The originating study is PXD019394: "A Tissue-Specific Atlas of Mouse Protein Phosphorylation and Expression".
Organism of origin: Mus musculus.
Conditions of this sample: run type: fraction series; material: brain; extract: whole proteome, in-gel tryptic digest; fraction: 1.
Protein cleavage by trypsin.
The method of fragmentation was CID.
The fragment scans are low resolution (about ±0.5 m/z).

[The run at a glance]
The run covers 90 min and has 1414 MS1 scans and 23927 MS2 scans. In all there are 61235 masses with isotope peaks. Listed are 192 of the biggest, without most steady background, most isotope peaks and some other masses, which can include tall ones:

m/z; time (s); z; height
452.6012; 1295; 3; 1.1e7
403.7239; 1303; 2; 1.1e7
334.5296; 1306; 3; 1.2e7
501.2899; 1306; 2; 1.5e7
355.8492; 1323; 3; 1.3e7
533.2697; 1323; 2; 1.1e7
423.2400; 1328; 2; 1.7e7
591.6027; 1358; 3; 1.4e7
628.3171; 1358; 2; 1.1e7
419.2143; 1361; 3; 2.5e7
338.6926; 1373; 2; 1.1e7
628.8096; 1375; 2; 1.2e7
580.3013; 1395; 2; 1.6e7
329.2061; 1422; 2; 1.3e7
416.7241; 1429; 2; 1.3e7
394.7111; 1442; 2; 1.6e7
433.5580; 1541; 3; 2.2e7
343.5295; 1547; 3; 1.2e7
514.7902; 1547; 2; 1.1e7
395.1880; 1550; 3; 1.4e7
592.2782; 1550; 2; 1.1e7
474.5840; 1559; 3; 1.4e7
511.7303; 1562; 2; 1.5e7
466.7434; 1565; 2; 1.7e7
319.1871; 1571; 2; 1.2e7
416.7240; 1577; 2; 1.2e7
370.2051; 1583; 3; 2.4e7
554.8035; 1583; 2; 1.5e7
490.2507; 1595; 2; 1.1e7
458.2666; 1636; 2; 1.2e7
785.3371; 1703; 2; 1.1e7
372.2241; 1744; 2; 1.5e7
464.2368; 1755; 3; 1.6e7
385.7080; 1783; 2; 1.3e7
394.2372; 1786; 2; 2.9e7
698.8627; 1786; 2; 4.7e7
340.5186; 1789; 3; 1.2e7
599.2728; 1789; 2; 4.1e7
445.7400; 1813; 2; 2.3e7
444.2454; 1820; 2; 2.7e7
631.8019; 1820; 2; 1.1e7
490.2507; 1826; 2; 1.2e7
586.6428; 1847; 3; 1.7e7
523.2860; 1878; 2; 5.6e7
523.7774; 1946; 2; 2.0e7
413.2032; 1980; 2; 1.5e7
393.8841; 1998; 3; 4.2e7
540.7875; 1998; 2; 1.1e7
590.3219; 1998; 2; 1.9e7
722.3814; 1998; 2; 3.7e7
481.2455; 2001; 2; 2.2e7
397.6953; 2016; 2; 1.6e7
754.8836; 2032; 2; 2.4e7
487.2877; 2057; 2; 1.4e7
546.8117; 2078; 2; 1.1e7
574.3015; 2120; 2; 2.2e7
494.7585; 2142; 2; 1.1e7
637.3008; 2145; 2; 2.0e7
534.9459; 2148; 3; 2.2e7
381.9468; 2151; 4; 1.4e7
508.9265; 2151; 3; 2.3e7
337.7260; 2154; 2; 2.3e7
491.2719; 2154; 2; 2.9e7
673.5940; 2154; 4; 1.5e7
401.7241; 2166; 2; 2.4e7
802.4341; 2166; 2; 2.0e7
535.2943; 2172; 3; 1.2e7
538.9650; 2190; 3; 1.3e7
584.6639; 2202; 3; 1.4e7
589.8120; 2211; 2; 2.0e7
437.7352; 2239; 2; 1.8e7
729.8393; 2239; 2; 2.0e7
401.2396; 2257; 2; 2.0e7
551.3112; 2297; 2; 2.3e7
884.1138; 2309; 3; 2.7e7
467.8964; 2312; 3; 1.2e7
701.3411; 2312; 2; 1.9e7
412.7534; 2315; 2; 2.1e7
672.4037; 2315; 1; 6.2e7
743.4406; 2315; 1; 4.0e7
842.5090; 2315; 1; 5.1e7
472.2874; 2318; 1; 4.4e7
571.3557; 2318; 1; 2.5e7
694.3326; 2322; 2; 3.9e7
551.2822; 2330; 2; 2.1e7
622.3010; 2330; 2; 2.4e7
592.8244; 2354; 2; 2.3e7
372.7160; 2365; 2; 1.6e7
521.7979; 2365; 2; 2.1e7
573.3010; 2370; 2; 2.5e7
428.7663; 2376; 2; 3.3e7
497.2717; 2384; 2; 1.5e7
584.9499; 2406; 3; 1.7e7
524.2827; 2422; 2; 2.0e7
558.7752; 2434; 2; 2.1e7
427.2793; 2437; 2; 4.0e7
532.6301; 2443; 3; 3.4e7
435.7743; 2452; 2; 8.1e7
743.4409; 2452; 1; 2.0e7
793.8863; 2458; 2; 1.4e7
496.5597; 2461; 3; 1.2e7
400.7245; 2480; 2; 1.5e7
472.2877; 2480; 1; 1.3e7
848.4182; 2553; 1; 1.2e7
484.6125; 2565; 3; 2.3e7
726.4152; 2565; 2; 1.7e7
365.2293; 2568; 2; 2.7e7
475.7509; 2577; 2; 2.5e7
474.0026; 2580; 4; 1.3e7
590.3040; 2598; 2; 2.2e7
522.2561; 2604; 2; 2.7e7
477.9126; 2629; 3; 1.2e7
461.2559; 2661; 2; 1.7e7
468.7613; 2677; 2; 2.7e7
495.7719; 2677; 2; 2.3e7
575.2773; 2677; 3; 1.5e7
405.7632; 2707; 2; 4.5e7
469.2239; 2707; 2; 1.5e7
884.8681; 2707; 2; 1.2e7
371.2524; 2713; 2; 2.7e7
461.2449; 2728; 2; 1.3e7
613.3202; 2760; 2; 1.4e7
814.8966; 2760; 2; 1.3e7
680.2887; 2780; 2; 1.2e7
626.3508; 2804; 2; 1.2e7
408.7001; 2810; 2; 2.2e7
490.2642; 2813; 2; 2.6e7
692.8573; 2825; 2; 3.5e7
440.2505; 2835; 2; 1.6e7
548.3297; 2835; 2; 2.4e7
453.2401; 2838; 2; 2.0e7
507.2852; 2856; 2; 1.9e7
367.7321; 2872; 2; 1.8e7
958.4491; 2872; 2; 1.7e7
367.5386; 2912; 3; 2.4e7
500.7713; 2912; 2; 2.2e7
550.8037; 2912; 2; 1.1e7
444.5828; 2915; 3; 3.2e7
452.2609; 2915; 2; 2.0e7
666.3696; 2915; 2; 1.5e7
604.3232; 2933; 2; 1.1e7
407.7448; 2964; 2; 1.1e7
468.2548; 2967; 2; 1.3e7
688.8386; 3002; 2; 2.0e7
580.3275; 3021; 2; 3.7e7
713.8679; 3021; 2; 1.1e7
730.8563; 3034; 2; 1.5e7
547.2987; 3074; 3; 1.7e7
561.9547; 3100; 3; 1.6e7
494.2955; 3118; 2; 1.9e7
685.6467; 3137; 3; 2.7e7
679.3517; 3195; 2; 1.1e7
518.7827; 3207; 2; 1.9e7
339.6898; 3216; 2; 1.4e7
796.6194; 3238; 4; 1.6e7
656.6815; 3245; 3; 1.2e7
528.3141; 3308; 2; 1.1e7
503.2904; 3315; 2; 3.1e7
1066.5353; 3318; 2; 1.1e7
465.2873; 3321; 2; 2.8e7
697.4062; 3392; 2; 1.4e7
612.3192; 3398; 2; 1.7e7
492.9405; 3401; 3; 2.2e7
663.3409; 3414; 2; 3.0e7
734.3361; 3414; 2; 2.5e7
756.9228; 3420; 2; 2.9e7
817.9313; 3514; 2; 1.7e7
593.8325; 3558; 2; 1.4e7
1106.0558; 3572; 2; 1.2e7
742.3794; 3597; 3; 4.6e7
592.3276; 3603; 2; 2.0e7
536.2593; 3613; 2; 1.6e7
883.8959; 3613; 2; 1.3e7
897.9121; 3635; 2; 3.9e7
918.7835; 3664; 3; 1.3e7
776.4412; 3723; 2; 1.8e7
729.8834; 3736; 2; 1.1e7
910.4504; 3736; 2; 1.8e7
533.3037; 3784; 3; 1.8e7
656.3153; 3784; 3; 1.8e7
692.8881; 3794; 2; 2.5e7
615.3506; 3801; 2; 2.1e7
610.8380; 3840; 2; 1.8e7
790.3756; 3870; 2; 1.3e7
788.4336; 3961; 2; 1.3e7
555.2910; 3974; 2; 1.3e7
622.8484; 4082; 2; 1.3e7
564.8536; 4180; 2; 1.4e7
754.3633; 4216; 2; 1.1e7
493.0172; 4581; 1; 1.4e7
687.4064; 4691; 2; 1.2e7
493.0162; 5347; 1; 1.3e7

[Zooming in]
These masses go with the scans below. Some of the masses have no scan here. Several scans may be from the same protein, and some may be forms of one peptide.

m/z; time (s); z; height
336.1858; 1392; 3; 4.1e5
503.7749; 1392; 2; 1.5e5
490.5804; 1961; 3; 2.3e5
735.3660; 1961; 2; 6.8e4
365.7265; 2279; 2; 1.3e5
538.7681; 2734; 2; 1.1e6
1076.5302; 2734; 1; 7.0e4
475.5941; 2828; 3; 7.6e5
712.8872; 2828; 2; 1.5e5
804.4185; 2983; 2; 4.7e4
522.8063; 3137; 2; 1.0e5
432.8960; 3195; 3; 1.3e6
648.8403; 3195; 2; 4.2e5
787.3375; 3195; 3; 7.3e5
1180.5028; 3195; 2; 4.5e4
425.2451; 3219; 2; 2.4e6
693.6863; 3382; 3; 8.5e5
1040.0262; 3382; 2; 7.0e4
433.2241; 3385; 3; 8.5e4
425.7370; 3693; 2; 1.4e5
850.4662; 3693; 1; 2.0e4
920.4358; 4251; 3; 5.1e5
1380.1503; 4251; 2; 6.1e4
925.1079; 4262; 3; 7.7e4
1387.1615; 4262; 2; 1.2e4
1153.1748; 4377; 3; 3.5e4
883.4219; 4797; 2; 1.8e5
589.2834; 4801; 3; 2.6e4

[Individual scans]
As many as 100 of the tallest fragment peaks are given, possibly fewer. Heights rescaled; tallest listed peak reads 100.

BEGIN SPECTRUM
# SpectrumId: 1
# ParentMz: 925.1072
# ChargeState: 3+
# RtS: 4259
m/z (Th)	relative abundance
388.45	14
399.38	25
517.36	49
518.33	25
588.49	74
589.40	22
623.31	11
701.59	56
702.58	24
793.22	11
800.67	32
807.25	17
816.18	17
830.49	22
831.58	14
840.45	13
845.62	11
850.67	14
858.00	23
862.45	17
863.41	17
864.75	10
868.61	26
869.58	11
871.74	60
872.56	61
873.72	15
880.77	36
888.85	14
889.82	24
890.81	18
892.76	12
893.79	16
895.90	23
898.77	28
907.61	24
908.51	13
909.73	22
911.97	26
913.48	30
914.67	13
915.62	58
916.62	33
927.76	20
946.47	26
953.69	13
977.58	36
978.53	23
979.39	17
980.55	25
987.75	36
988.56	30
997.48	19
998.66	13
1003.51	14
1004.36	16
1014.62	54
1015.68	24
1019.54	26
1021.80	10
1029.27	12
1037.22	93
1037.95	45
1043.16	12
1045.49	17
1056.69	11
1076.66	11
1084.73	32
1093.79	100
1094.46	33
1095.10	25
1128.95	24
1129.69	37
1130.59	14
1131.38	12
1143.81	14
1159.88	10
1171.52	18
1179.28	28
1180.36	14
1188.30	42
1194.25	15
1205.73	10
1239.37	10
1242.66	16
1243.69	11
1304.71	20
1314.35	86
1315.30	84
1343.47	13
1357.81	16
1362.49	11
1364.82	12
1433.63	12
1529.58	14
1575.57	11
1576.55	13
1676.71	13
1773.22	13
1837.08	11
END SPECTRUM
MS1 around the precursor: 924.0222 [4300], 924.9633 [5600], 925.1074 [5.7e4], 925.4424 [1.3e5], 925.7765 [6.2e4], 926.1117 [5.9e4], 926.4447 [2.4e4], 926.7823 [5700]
Ions assigned:
y_3 +QLK 388.45
y_4 +E 517.36
y_5 +A 588.49
y_6 +I 701.59
y_7 +V 800.67
y_8 +D 915.62
y_9 +V 1014.62
y_10 +E 1143.81
y_17²⁺ 953.69
y_21²⁺ 1188.30
b_4 399.38
b_8 868.61
b_9 +E 997.48
b_10 +C[Propionamide] 1171.52
b_11 +A 1242.66
b_12 +D 1357.81
b_14 +GD 1529.58
b_15²⁺ +T 816.18
b_16²⁺ +E 880.77
b_18²⁺ +VD 987.75
b_19²⁺ +V 1037.22
b_20²⁺ +I 1093.79
b_24²⁺ 1314.35
b_9-NH3 980.55
b_16-H2O²⁺ 871.74
b_20-H2O²⁺ 1084.73
y_5 iso1 589.40
y_6 iso1 702.58
b_8 iso1 869.58
y_8 iso1 916.62
b_9 iso1 998.66
y_9 iso1 1015.68
b_11 iso1 1243.69
Peptide candidates:
1. ALLTPQDEEC[Propionamide]ADGDTEVDVIAEQLK: 85%
Protein: DmX-like protein 2 (Dmxl2, Q8BPN8)

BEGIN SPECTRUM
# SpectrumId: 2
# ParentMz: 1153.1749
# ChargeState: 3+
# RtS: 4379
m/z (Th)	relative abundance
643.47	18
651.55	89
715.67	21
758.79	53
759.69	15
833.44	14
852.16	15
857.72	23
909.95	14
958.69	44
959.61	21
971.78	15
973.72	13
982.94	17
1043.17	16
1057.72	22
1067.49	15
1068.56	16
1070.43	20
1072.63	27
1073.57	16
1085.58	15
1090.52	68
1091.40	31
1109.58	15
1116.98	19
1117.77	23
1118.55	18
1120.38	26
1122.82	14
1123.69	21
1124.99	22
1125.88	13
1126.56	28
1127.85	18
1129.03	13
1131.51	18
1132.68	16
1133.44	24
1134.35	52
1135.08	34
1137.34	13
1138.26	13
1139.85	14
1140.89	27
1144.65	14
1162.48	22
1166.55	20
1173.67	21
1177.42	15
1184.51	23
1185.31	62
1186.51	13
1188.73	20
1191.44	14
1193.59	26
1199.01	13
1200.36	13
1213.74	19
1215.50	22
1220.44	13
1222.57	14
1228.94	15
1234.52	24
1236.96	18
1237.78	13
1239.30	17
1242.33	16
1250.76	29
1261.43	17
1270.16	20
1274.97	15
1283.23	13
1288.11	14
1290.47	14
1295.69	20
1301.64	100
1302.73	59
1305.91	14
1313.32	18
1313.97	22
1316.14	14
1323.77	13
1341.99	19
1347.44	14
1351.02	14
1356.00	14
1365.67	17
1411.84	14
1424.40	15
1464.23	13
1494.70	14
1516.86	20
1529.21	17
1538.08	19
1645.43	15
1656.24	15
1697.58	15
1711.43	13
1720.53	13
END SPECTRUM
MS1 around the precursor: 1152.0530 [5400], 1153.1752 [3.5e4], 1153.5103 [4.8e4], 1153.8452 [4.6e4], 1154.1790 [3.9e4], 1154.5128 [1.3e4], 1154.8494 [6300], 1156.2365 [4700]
Ions assigned:
y_5 643.47
y_7 +VD 857.72
y_8 +T 958.69
y_9 +V 1057.72
y_11²⁺ +PM[Oxidation] 651.55
y_13 +SQ 1516.86
y_19²⁺ 1134.35
y_21²⁺ +VT 1234.52
y_23²⁺ +SA 1313.32
b_9 833.44
b_15 1365.67
b_19²⁺ 971.78
b_22²⁺ +SQP 1127.85
b_26²⁺ 1351.02
b_12-H2O 1072.63
b_13-H2O 1173.67
b_12 or y_18²⁺ 1090.52
b_24²⁺ or a_14 1250.76
y_8 iso1 959.61
b_12-H2O iso1 1073.57
Peptide candidates:
1. SDGGSGADWSAVTSSQFDWSQPM[Oxidation]VTVDEEPLR: 90%
Protein: DmX-like protein 2 (Dmxl2, Q8BPN8)

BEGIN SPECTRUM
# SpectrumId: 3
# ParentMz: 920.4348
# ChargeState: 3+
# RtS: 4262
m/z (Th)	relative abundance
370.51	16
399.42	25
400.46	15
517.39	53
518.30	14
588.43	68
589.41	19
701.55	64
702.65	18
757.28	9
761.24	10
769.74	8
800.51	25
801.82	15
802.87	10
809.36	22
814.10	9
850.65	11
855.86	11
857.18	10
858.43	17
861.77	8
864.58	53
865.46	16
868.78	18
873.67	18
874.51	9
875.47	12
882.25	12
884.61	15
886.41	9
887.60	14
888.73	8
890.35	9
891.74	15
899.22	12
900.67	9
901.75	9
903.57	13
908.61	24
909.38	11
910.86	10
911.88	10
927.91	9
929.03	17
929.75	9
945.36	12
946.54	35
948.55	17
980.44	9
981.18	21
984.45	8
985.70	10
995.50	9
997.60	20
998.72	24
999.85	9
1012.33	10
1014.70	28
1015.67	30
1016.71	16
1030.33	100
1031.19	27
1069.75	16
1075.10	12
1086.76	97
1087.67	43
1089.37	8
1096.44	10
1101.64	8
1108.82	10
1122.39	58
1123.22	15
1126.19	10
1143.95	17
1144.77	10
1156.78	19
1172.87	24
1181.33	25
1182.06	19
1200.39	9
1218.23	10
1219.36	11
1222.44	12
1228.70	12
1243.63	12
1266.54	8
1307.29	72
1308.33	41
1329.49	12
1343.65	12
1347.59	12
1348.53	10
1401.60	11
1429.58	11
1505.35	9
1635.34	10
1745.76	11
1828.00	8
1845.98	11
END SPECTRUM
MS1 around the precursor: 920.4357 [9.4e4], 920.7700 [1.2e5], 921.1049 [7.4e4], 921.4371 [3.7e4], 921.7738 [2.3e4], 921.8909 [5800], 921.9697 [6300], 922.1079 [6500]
Compared with scan 1, this peptide measures about 14.02 Da lighter. Recurring here: scan 1's b_4, b_9, y_4, y_5, y_6, y_7 and y_9. Shifted by that mass, divided by the ion's charge: scan 1's b_11 to 1228.70, b_12 to 1343.65, b_19²⁺ to 1030.33, b_20²⁺ to 1086.76, b_24²⁺ to 1307.29.
Ions assigned:
y_4 517.39
y_5 +A 588.43
y_6 +I 701.55
y_7 +V 800.51
y_9 +VD 1014.70
y_16²⁺ 882.25
y_17²⁺ +E 946.54
y_21²⁺ 1181.33
b_4 399.42
b_9 997.60
b_11 +C[Carbamidomethyl]A 1228.70
b_12 +D 1343.65
b_16 1745.76
b_19²⁺ +VDV 1030.33
b_20²⁺ +I 1086.76
b_21²⁺ +A 1122.39
b_24²⁺ +EQL 1307.29
b_16-H2O²⁺ 864.58
b_16²⁺ or y_16-NH3²⁺ 873.67
y_4 iso1 518.30
y_5 iso1 589.41
y_6 iso1 702.65
Peptide candidates:
1. ALLTPQDEEC[Carbamidomethyl]ADGDTEVDVIAEQLK: 99%
Protein: DmX-like protein 2 (Dmxl2, Q8BPN8)

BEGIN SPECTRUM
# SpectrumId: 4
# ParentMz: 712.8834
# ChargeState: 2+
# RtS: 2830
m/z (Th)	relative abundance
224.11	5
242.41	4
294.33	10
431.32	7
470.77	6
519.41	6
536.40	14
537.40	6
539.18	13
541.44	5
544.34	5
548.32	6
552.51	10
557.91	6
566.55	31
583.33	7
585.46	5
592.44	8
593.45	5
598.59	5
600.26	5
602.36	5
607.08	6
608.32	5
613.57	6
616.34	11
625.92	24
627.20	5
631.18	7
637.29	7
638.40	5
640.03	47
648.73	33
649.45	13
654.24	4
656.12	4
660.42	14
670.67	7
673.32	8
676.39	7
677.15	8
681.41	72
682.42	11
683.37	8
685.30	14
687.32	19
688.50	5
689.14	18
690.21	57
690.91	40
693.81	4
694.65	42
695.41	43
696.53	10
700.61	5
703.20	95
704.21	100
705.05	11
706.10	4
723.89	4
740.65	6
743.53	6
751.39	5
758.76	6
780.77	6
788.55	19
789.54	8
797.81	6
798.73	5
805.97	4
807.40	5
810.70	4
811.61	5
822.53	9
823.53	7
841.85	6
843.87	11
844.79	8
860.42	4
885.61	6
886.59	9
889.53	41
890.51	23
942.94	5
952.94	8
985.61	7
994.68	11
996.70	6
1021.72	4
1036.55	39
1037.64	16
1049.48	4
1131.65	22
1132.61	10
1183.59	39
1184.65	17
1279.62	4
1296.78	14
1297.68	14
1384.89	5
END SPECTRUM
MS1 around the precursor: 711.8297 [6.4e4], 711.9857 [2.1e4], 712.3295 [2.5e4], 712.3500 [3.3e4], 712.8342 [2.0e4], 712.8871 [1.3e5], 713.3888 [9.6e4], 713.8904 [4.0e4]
Ions assigned:
y_2 +FK 294.33
y_3 +H 431.32
y_5 +NA 616.34
y_6 +A 687.32
y_7 +T 788.55
y_8 +T 889.53
y_9 +F 1036.55
y_10 +F 1183.59
y_10²⁺ 592.44
y_11 +L 1296.78
y_11²⁺ 648.73
b_4 536.40
b_5 +T 637.29
b_9 994.68
b_10 +H 1131.65
b_10²⁺ 566.55
y_11-NH3 1279.62
b_4-NH3 519.41
b_11²⁺ or y_11-H2O²⁺ 640.03
prec-H2O²⁺ 704.21
b_4 iso1 537.40
y_6 iso1 688.50
y_7 iso1 789.54
y_8 iso1 890.51
y_9 iso1 1037.64
b_10 iso1 1132.61
y_10 iso1 1184.65
y_11 iso1 1297.68
Peptide candidates:
1. KLFFTTANAHFK: 90%
Protein: DmX-like protein 2 (Dmxl2, Q8BPN8)

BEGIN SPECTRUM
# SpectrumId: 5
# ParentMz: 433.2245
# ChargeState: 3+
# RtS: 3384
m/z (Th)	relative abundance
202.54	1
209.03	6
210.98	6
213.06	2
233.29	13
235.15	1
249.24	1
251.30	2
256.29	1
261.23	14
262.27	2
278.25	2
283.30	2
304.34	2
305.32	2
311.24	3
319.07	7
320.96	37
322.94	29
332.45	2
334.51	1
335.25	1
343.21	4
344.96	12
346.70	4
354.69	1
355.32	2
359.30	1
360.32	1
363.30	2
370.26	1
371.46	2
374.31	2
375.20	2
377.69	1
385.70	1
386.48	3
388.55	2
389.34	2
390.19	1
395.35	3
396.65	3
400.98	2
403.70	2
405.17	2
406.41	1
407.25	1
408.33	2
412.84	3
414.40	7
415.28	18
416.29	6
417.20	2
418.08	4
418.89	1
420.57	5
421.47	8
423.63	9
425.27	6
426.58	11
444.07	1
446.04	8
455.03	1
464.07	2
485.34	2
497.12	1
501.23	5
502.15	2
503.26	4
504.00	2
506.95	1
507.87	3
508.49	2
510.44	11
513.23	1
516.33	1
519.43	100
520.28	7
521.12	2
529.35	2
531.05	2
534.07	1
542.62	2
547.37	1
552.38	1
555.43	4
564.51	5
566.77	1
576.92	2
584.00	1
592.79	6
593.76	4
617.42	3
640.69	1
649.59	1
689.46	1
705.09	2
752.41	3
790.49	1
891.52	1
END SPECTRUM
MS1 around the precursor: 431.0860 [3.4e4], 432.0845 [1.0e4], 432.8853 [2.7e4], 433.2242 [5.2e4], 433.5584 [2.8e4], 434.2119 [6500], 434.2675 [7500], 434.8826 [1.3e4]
Ions assigned:
y_5 617.42
y_6²⁺ +A 344.96
y_7²⁺ +T 395.35
y_8²⁺ +T 446.04
y_9²⁺ +F 519.43
y_10²⁺ +F 592.79
b_2 +LF 261.23
b_3 +F 408.33
y_9-H2O²⁺ 510.44
a_2 233.29
Peptide candidates:
1. LFFTTAN[Deamidated]AHFK: 50%
Protein: DmX-like protein 2 (Dmxl2, Q8BPN8), if the peptide is right

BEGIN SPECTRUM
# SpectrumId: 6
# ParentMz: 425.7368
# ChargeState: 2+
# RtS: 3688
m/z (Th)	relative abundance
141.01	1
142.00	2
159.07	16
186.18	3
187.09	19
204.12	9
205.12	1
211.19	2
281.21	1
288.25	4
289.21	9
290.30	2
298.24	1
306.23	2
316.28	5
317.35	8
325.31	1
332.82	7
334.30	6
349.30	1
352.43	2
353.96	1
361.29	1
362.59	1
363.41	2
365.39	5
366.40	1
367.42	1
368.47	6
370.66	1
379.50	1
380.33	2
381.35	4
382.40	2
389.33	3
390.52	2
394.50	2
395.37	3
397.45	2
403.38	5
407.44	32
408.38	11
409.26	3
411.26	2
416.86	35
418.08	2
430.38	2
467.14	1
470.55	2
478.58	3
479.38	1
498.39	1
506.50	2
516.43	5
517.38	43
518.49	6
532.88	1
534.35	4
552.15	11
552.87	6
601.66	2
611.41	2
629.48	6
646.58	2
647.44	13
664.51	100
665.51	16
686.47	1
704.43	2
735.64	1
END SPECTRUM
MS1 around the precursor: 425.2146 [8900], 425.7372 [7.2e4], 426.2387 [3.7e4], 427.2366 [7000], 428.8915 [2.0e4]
Ions assigned:
y_2 +GK 204.12
y_3 +L 317.35
y_5 +SL 517.38
y_6 +F 664.51
y_6²⁺ 332.82
y_7²⁺ +A 368.47
b_2 +N[Deamidated]A 187.09
b_3 +F 334.30
b_5 +SL 534.35
b_6 +L 647.44
y_2-H2O 186.18
y_6-H2O 646.58
b_3-H2O 316.28
b_4-H2O 403.38
b_5-H2O 516.43
b_6-H2O 629.48
a_2 159.07
prec-H2O²⁺ 416.86
y_5 iso1 518.49
y_6 iso1 665.51
Peptide candidates:
1. N[Deamidated]AFSLLGK: 99%
Protein: DmX-like protein 2 (Dmxl2, Q8BPN8) (or a close relative)

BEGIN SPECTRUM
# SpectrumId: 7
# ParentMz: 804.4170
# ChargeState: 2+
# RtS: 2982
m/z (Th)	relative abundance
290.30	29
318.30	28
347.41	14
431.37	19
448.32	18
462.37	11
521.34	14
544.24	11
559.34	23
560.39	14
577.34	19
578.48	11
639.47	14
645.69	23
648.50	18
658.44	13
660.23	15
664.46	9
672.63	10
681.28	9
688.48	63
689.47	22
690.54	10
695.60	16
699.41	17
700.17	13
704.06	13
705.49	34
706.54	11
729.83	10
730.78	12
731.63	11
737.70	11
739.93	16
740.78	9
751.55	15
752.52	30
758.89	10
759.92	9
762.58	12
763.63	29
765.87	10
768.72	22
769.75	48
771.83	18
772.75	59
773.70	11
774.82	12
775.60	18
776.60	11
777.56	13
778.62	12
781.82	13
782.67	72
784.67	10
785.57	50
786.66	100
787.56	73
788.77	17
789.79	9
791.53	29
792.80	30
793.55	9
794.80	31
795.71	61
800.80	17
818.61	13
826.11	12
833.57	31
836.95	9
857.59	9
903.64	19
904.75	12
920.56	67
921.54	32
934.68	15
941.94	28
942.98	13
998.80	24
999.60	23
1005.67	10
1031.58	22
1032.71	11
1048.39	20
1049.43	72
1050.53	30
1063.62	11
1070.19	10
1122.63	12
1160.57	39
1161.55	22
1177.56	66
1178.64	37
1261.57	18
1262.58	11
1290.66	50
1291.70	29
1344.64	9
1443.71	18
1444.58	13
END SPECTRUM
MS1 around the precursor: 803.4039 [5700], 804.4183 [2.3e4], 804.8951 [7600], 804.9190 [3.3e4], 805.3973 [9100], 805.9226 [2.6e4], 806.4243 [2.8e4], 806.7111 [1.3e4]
Ions assigned:
y_3 +TVK 347.41
y_4 +T 448.32
y_5 +E 577.34
y_6 +Q 705.49
y_7 +Q 833.57
y_8 +S 920.56
y_9 +E 1049.43
y_10 +Q 1177.56
y_11 +L 1290.66
b_2 +[Carbamidomethyl]-FL 318.30
b_3 +L 431.37
b_4 +Q 559.34
b_5 +E 688.48
b_6 +S 775.60
b_7 +Q 903.64
b_8 +Q 1031.58
b_9 +E 1160.57
b_10 +T 1261.57
b_11-H2O 1344.64
b_12-H2O 1443.71
a_2 290.30
prec-H2O²⁺ 795.71
b_5 iso1 689.47
y_6 iso1 706.54
b_6 iso1 776.60
b_7 iso1 904.75
y_8 iso1 921.54
b_8 iso1 1032.71
y_9 iso1 1050.53
b_9 iso1 1161.55
y_10 iso1 1178.64
b_10 iso1 1262.58
y_11 iso1 1291.70
b_12-H2O iso1 1444.58
Peptide candidates:
1. [Carbamidomethyl]-FLLQESQQETTVK: 70%
Protein: DmX-like protein 2 (Dmxl2, Q8BPN8), if the peptide is right

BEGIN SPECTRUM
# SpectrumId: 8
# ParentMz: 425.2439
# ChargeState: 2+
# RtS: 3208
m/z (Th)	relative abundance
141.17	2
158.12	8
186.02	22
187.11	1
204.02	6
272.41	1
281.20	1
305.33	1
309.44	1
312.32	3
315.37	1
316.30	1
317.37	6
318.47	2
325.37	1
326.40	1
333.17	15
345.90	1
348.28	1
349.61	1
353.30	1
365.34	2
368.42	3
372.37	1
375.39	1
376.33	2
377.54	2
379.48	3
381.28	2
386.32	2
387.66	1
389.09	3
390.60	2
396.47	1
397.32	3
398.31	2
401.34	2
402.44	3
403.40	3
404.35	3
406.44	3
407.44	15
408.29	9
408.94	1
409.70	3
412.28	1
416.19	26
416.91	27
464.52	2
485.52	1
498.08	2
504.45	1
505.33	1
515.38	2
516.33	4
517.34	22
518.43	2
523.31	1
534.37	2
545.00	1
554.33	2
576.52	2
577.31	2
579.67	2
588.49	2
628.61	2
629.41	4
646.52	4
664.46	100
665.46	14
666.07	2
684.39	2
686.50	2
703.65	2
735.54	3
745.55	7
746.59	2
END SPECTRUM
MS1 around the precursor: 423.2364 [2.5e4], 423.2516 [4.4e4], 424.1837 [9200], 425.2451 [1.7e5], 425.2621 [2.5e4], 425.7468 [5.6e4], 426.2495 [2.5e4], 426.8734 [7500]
Compared with scan 6, the neutral mass is about 0.99 Da lighter. Shared peaks include scan 6's y_2, y_3, y_5, y_6 and y_7²⁺.
Ions assigned:
y_2 +GK 204.02
y_3 +L 317.37
y_5 +SL 517.34
y_6 +F 664.46
y_7 +A 735.54
y_7²⁺ 368.42
b_2 +NA 186.02
b_3 +F 333.17
b_5-NH3 516.33
b_6-NH3 629.41
a_2 158.12
prec-H2O²⁺ 416.19
y_5 iso1 518.43
y_6 iso1 665.46
Peptide candidates:
1. NAFSLLGK: 99%
Protein: DmX-like protein 2 (Dmxl2, Q8BPN8) (or a close relative)

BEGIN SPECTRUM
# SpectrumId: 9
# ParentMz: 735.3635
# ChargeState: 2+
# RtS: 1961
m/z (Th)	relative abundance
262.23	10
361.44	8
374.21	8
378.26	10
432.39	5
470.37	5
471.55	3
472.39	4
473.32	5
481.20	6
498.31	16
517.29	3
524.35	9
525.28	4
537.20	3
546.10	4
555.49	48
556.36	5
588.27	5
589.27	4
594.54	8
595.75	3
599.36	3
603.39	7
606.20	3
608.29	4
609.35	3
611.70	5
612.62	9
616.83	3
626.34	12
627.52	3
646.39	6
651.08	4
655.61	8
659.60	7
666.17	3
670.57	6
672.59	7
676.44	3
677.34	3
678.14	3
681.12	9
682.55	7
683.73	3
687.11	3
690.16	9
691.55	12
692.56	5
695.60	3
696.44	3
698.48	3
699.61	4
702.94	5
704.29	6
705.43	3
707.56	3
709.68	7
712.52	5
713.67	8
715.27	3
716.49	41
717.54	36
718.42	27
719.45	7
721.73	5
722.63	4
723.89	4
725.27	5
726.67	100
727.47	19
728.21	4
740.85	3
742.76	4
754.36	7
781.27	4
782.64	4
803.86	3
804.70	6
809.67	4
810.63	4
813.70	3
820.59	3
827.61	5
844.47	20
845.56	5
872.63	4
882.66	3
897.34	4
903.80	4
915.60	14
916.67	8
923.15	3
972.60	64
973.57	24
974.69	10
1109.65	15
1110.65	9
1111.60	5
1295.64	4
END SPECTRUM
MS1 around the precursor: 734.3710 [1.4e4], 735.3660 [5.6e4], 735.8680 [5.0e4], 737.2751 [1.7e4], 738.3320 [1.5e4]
Ions assigned:
y_3 +SVR 361.44
y_4 +A 432.39
y_8 716.49
y_9 +Q 844.47
y_10 +A 915.60
y_11 +G 972.60
b_4 498.31
b_6 +GA 626.34
b_7 +Q 754.36
b_14 1295.64
y_8-H2O 698.48
b_6-H2O 608.29
a_4 470.37
y_12²⁺ or b_12²⁺ 555.49
y_12 or b_12 1109.65
prec-H2O²⁺ 726.67
b_6 iso1 627.52
y_9 iso1 845.56
y_10 iso1 916.67
y_11 iso1 973.57
Peptide candidates:
1. C[Carbamidomethyl]SLHGAQGGGLASVR: 99%
Protein: DmX-like protein 2 (Dmxl2, Q8BPN8)

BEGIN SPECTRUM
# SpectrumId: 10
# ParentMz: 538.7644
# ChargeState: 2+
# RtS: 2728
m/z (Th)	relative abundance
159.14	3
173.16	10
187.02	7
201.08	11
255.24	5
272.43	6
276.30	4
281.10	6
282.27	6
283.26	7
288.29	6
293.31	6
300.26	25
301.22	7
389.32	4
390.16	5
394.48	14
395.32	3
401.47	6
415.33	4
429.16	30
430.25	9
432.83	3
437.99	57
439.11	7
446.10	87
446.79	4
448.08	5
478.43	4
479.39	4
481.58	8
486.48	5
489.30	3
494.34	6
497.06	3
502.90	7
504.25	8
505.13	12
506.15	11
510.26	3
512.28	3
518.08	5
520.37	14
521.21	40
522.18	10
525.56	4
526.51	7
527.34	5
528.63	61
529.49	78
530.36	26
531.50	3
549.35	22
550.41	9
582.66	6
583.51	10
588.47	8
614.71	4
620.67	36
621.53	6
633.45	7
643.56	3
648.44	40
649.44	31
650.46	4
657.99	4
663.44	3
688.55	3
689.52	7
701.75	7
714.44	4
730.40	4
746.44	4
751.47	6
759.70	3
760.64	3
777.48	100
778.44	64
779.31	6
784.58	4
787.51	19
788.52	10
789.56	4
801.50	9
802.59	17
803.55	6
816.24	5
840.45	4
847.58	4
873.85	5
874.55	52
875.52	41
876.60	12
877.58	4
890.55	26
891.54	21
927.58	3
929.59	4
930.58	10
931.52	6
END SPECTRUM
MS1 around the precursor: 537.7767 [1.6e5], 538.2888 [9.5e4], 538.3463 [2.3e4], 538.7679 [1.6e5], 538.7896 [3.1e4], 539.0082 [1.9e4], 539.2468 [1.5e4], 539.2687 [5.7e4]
Ions assigned:
y_2 +EK 276.30
y_3 +L 389.32
y_4 +C[Carbamidomethyl] 549.35
y_5 +V 648.44
y_6 +E 777.48
y_7 +I 890.55
y_7²⁺ 446.10
b_3 +DAI 300.26
b_4 +E 429.16
b_7 +VC[Carbamidomethyl]L 801.50
b_8 +E 930.58
b_3-H2O 282.27
a_2 159.14
prec-H2O²⁺ 529.49
b_4 iso1 430.25
y_4 iso1 550.41
y_6 iso1 778.44
b_8 iso1 931.52
Peptide candidates:
1. DAIEVC[Carbamidomethyl]LEK: 90%
Protein: DmX-like protein 2 (Dmxl2, Q8BPN8) (or a close relative)

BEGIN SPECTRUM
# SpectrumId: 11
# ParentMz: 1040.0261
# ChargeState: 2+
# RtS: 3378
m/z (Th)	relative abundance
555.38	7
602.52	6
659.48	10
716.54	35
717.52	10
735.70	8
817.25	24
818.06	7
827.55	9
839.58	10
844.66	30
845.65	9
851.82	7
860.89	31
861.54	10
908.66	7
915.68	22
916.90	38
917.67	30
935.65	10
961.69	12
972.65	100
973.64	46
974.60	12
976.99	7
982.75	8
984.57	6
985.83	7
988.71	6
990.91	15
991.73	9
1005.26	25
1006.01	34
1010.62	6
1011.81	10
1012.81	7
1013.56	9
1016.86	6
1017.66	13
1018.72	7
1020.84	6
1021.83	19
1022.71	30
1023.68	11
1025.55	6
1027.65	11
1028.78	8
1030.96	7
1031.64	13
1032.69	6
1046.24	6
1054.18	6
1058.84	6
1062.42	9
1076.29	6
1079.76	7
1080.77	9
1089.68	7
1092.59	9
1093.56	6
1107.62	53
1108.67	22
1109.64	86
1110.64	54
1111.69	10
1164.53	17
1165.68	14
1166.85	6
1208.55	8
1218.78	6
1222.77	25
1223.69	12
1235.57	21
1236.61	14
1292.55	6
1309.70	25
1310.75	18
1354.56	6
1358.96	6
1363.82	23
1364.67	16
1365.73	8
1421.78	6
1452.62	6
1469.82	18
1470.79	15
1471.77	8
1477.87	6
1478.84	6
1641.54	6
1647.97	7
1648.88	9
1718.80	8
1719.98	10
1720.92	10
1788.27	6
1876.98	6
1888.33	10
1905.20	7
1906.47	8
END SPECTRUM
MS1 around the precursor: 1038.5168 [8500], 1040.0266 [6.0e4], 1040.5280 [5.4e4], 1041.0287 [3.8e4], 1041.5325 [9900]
Relative to scan 9, this peptide measures about 609.33 Da heavier. Recurring here: that scan's y_8, y_9, y_10 and y_11. Shifted by that mass: scan 9's b_4 to 1107.62 (b_9 here), b_6 to 1235.57 (b_11 here), b_7 to 1363.82 (b_12 here), b_14 to 1905.20 (b_19 here).
Ions assigned:
y_6 602.52
y_7 +G 659.48
y_8 +G 716.54
y_9 +Q 844.66
y_10 +A 915.68
y_11 +G 972.65
y_12 +H 1109.64
y_12²⁺ 555.38
y_13 +L 1222.77
y_14 +S 1309.70
y_15 +C[Carbamidomethyl] 1469.82
y_15²⁺ 735.70
y_16²⁺ +Y 817.25
y_17 +S 1719.98
y_17²⁺ 860.89
y_18²⁺ +L 916.90
y_19²⁺ +F 990.91
b_9 1107.62
b_10 +G 1164.53
b_11 +A 1235.57
b_12 +Q 1363.82
b_14 +GG 1477.87
b_16 +GL 1647.97
b_17 +A 1718.80
b_19 +SV 1905.20
y_9-NH3 827.55
y_12-NH3 1092.59
b_7-H2O 839.58
b_9-H2O 1089.68
a_9 1079.76
a_19 1876.98
y_8 iso1 717.52
y_9 iso1 845.65
y_11 iso1 973.64
y_12-NH3 iso1 1093.56
b_9 iso1 1108.67
y_12 iso1 1110.64
b_10 iso1 1165.68
y_13 iso1 1223.69
b_11 iso1 1236.61
y_14 iso1 1310.75
b_12 iso1 1364.67
y_15 iso1 1470.79
b_14 iso1 1478.84
y_17 iso1 1720.92
Peptide candidates:
1. VFLSYC[Carbamidomethyl]SLHGAQGGGLASVR: 99%
Protein: DmX-like protein 2 (Dmxl2, Q8BPN8)

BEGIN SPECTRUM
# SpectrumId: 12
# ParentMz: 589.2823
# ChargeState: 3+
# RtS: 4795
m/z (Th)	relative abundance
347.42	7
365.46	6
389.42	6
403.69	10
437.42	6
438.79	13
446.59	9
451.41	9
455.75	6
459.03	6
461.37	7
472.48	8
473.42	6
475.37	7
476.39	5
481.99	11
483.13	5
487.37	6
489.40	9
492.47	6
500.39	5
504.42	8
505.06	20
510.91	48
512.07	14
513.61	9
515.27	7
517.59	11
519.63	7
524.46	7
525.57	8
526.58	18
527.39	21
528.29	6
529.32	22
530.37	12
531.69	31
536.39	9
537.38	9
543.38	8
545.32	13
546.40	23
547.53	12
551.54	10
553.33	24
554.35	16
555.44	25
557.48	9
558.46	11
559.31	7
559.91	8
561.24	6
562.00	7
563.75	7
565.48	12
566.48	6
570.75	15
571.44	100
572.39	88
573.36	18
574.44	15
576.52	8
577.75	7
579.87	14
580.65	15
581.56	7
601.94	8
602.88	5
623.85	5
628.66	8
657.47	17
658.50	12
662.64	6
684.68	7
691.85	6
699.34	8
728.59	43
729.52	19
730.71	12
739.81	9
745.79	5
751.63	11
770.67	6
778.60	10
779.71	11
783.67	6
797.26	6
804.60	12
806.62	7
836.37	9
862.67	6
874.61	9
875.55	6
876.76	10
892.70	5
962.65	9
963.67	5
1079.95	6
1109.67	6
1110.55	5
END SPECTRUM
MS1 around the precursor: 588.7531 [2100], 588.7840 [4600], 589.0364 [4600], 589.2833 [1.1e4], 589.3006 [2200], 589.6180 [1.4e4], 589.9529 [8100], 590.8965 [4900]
Ions assigned:
y_3 +YLR 451.41
y_4 +N 565.48
y_5 +Y 728.59
y_7 +SF 962.65
y_7²⁺ 481.99
y_8 +F 1109.67
y_8²⁺ 555.44
b_5 558.46
b_6 +V 657.47
b_7 +F 804.60
b_8²⁺ +S 446.59
b_9-H2O²⁺ 510.91
y_4 iso1 566.48
y_5 iso1 729.52
y_7 iso1 963.67
Peptide candidates:
1. SC[Carbamidomethyl]NPVVFSFYNYLR: 90%
Protein: DmX-like protein 2 (Dmxl2, Q8BPN8)

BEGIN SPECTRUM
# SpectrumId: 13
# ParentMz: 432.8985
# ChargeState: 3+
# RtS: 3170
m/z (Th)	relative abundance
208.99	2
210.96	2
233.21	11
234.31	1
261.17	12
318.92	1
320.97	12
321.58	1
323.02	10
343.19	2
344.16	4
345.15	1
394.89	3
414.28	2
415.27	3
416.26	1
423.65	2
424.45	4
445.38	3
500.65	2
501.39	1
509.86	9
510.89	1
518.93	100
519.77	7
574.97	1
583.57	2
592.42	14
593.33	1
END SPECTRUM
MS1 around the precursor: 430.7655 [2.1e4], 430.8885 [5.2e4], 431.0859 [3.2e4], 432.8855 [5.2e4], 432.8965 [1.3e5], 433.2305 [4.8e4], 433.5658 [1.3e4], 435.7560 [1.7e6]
Ions assigned:
y_6²⁺ 344.16
y_7²⁺ +T 394.89
y_8²⁺ +T 445.38
y_9²⁺ +F 518.93
y_10²⁺ +F 592.42
b_2 +LF 261.17
y_9-H2O²⁺ 509.86
a_2 233.21
Peptide candidates:
1. LFFTTANAHFK: 90%
Protein: DmX-like protein 2 (Dmxl2, Q8BPN8)

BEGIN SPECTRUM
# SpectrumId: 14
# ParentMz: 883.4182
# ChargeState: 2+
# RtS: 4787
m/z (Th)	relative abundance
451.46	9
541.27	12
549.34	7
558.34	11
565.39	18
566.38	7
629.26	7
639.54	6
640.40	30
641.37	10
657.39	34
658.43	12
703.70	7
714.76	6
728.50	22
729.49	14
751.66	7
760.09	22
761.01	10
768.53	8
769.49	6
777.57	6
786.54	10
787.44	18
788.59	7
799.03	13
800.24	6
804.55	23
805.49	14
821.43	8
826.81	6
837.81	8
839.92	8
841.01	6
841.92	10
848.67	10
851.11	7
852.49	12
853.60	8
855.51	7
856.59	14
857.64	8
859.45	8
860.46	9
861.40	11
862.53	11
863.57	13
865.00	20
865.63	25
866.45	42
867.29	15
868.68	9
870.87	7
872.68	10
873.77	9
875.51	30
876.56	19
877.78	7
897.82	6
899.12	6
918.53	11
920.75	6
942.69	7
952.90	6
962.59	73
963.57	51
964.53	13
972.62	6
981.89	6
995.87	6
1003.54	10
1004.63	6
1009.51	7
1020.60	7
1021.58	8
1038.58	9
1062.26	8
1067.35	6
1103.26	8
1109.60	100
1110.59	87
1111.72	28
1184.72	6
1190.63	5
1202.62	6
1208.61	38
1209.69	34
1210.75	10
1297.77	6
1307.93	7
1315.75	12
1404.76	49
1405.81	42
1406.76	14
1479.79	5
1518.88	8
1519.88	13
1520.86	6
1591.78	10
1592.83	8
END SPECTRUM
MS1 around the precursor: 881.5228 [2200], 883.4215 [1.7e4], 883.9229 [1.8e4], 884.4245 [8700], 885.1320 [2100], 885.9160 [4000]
Same neutral mass as scan 12, at another charge and at about the same time. Recurring here: that scan's b_5, b_6, b_7, y_3, y_4, y_5, y_7 and y_8.
Ions assigned:
y_3 +YLR 451.46
y_4 +N 565.39
y_5 +Y 728.50
y_6 +F 875.51
y_7 +S 962.59
y_8 +F 1109.60
y_9 +V 1208.61
y_11 +PV 1404.76
y_12 +N 1518.88
y_12²⁺ 760.09
y_13²⁺ +C[Carbamidomethyl] 839.92
b_5 558.34
b_6 +V 657.39
b_7 +F 804.55
b_9 +SF 1038.58
b_11 +YN 1315.75
b_13 +YL 1591.78
y_9-H2O 1190.63
b_5-NH3 541.27
b_6-NH3 640.40
b_7-NH3 787.44
b_9-H2O 1020.60
b_9-NH3 1021.58
b_10-NH3 1184.72
b_11-H2O 1297.77
y_4 iso1 566.38
b_6-NH3 iso1 641.37
b_6 iso1 658.43
y_5 iso1 729.49
b_7-NH3 iso1 788.59
b_7 iso1 805.49
y_6 iso1 876.56
y_7 iso1 963.57
y_8 iso1 1110.59
y_9 iso1 1209.69
y_11 iso1 1405.81
b_13 iso1 1592.83
Peptide candidates:
1. SC[Carbamidomethyl]NPVVFSFYNYLR: 99%
Protein: DmX-like protein 2 (Dmxl2, Q8BPN8)

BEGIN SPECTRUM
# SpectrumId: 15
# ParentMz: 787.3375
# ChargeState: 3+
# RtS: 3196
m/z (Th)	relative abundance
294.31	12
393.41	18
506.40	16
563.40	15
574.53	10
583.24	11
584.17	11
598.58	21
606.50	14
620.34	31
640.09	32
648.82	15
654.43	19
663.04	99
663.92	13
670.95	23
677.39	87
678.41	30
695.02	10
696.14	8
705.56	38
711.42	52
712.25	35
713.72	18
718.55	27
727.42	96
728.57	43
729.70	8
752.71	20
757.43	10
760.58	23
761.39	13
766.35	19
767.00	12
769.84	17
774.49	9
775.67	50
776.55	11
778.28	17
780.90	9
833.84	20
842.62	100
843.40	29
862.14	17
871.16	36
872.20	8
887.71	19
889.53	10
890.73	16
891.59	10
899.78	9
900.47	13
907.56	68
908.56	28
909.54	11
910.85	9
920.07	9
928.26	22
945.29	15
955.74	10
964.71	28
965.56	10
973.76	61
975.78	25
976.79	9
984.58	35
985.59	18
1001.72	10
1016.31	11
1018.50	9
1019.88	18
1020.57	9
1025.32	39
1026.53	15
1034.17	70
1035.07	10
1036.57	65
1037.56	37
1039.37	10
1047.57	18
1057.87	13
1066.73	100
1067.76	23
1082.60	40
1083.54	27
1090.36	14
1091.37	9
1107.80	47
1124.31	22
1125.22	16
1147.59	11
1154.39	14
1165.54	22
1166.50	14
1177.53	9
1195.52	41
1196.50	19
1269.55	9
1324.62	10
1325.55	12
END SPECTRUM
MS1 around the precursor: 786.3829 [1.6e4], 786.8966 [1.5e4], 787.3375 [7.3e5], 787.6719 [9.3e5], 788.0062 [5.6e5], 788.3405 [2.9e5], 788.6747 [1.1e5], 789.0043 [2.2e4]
Ions assigned:
y_2 +M[Oxidation]K 294.31
y_3 +V 393.41
y_4 +L 506.40
y_5 +G 563.40
y_6 +G 620.34
y_7 +G 677.39
y_9 +DD 907.56
y_10 +E 1036.57
y_11 +E 1165.54
y_11²⁺ 583.24
y_12²⁺ +L 640.09
y_17²⁺ 887.71
y_18²⁺ +D 945.29
y_19²⁺ +G 973.76
y_20²⁺ +W 1066.73
y_20³⁺ 711.42
y_21²⁺ +D 1124.31
b_10 1082.60
b_11 +L 1195.52
b_11²⁺ 598.58
b_12 +E 1324.62
b_12²⁺ 663.04
b_13²⁺ +E 727.42
b_15²⁺ +DD 842.62
b_16²⁺ +G 871.16
b_18²⁺ +GG 928.26
b_19²⁺ +L 984.58
b_20²⁺ +V 1034.17
b_21²⁺ +M[Oxidation] 1107.80
y_10-H2O 1018.50
y_7 iso1 678.41
y_9 iso1 908.56
y_10 iso1 1037.56
b_10 iso1 1083.54
y_11 iso1 1166.50
b_11 iso1 1196.50
Peptide candidates:
1. LDWGDDHDGALEEDDGGGLVM[Oxidation]K: 99%
Protein: DmX-like protein 2 (Dmxl2, Q8BPN8)

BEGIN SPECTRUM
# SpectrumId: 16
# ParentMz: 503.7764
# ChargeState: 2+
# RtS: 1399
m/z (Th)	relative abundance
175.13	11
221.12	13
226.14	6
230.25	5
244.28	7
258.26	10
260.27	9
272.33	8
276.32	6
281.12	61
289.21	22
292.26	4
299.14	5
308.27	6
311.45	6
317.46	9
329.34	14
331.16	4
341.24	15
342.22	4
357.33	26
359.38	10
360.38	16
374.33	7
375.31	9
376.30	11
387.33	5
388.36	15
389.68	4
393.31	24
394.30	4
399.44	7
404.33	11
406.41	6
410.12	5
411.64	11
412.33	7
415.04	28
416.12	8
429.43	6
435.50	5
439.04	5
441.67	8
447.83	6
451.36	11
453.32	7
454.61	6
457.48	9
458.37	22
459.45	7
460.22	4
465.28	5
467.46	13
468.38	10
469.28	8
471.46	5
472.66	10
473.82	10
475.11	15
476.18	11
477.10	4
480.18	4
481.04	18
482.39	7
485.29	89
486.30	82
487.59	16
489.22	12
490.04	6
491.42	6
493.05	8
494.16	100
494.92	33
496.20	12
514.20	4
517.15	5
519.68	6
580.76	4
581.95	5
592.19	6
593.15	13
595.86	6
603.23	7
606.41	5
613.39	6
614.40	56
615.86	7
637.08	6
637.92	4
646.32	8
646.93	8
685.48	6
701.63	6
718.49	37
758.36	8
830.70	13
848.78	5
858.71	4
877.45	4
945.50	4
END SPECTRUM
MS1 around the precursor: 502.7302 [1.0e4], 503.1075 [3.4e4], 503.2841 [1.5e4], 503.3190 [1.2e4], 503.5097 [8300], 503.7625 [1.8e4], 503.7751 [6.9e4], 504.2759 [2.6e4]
Ions assigned:
y_1 +R 175.13
y_2 +N 289.21
y_3 +N[Deamidated] 404.33
y_5 +PL 614.40
b_4 393.31
b_7 +PLN[Deamidated] 718.49
b_4-H2O 375.31
b_4 iso1 394.30
Peptide candidates:
1. LAAHPLN[Deamidated]NR: 98%
Protein: DmX-like protein 2 (Dmxl2, Q8BPN8)

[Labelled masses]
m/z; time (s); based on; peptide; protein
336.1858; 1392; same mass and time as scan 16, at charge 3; LAAHPLN[Deamidated]NR; Dmxl2
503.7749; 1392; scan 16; LAAHPLN[Deamidated]NR; Dmxl2
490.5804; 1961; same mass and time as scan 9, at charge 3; C[Carbamidomethyl]SLHGAQGGGLASVR; Dmxl2
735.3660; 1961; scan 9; C[Carbamidomethyl]SLHGAQGGGLASVR; Dmxl2
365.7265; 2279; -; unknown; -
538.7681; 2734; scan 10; DAIEVC[Carbamidomethyl]LEK; Dmxl2 (or a close relative)
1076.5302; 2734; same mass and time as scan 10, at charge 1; DAIEVC[Carbamidomethyl]LEK; Dmxl2 (or a close relative)
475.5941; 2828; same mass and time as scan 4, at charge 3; KLFFTTANAHFK; Dmxl2
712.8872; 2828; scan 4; KLFFTTANAHFK; Dmxl2
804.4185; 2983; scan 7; [Carbamidomethyl]-FLLQESQQETTVK (uncertain); Dmxl2, if the peptide is right
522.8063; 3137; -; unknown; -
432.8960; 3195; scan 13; LFFTTANAHFK; Dmxl2
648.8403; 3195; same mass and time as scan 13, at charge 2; LFFTTANAHFK; Dmxl2
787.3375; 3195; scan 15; LDWGDDHDGALEEDDGGGLVM[Oxidation]K; Dmxl2
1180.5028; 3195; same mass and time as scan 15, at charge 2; LDWGDDHDGALEEDDGGGLVM[Oxidation]K; Dmxl2
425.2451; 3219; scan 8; NAFSLLGK; Dmxl2 (or a close relative)
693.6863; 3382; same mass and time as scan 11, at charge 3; VFLSYC[Carbamidomethyl]SLHGAQGGGLASVR; Dmxl2
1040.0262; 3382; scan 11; VFLSYC[Carbamidomethyl]SLHGAQGGGLASVR; Dmxl2
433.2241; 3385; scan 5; LFFTTAN[Deamidated]AHFK (only a guess); Dmxl2, if the peptide is right
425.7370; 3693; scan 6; N[Deamidated]AFSLLGK; Dmxl2 (or a close relative)
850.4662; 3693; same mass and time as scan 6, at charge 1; N[Deamidated]AFSLLGK; Dmxl2 (or a close relative)
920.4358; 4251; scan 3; ALLTPQDEEC[Carbamidomethyl]ADGDTEVDVIAEQLK; Dmxl2
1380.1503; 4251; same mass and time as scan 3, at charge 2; ALLTPQDEEC[Carbamidomethyl]ADGDTEVDVIAEQLK; Dmxl2
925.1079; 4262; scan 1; ALLTPQDEEC[Propionamide]ADGDTEVDVIAEQLK; Dmxl2
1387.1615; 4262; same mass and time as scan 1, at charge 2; ALLTPQDEEC[Propionamide]ADGDTEVDVIAEQLK; Dmxl2
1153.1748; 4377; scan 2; SDGGSGADWSAVTSSQFDWSQPM[Oxidation]VTVDEEPLR; Dmxl2
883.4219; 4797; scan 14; SC[Carbamidomethyl]NPVVFSFYNYLR; Dmxl2
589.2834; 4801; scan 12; SC[Carbamidomethyl]NPVVFSFYNYLR; Dmxl2

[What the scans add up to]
- Scans 1, 2, 3, 4, 6, 8, 9, 10, 11, 12, 13, 14, 15 and 16: 11 peptides of DmX-like protein 2 (Dmxl2, Q8BPN8). These scans cover residues 1710-1717, 1735-1743, 1831-1844, 1882-1893, 1943-1996, 2014-2038, 2152-2171 and 2366-2374 of its 3032 residues. 2 of the peptides could also come from a close relative. Scans 5 and 7 may belong here too.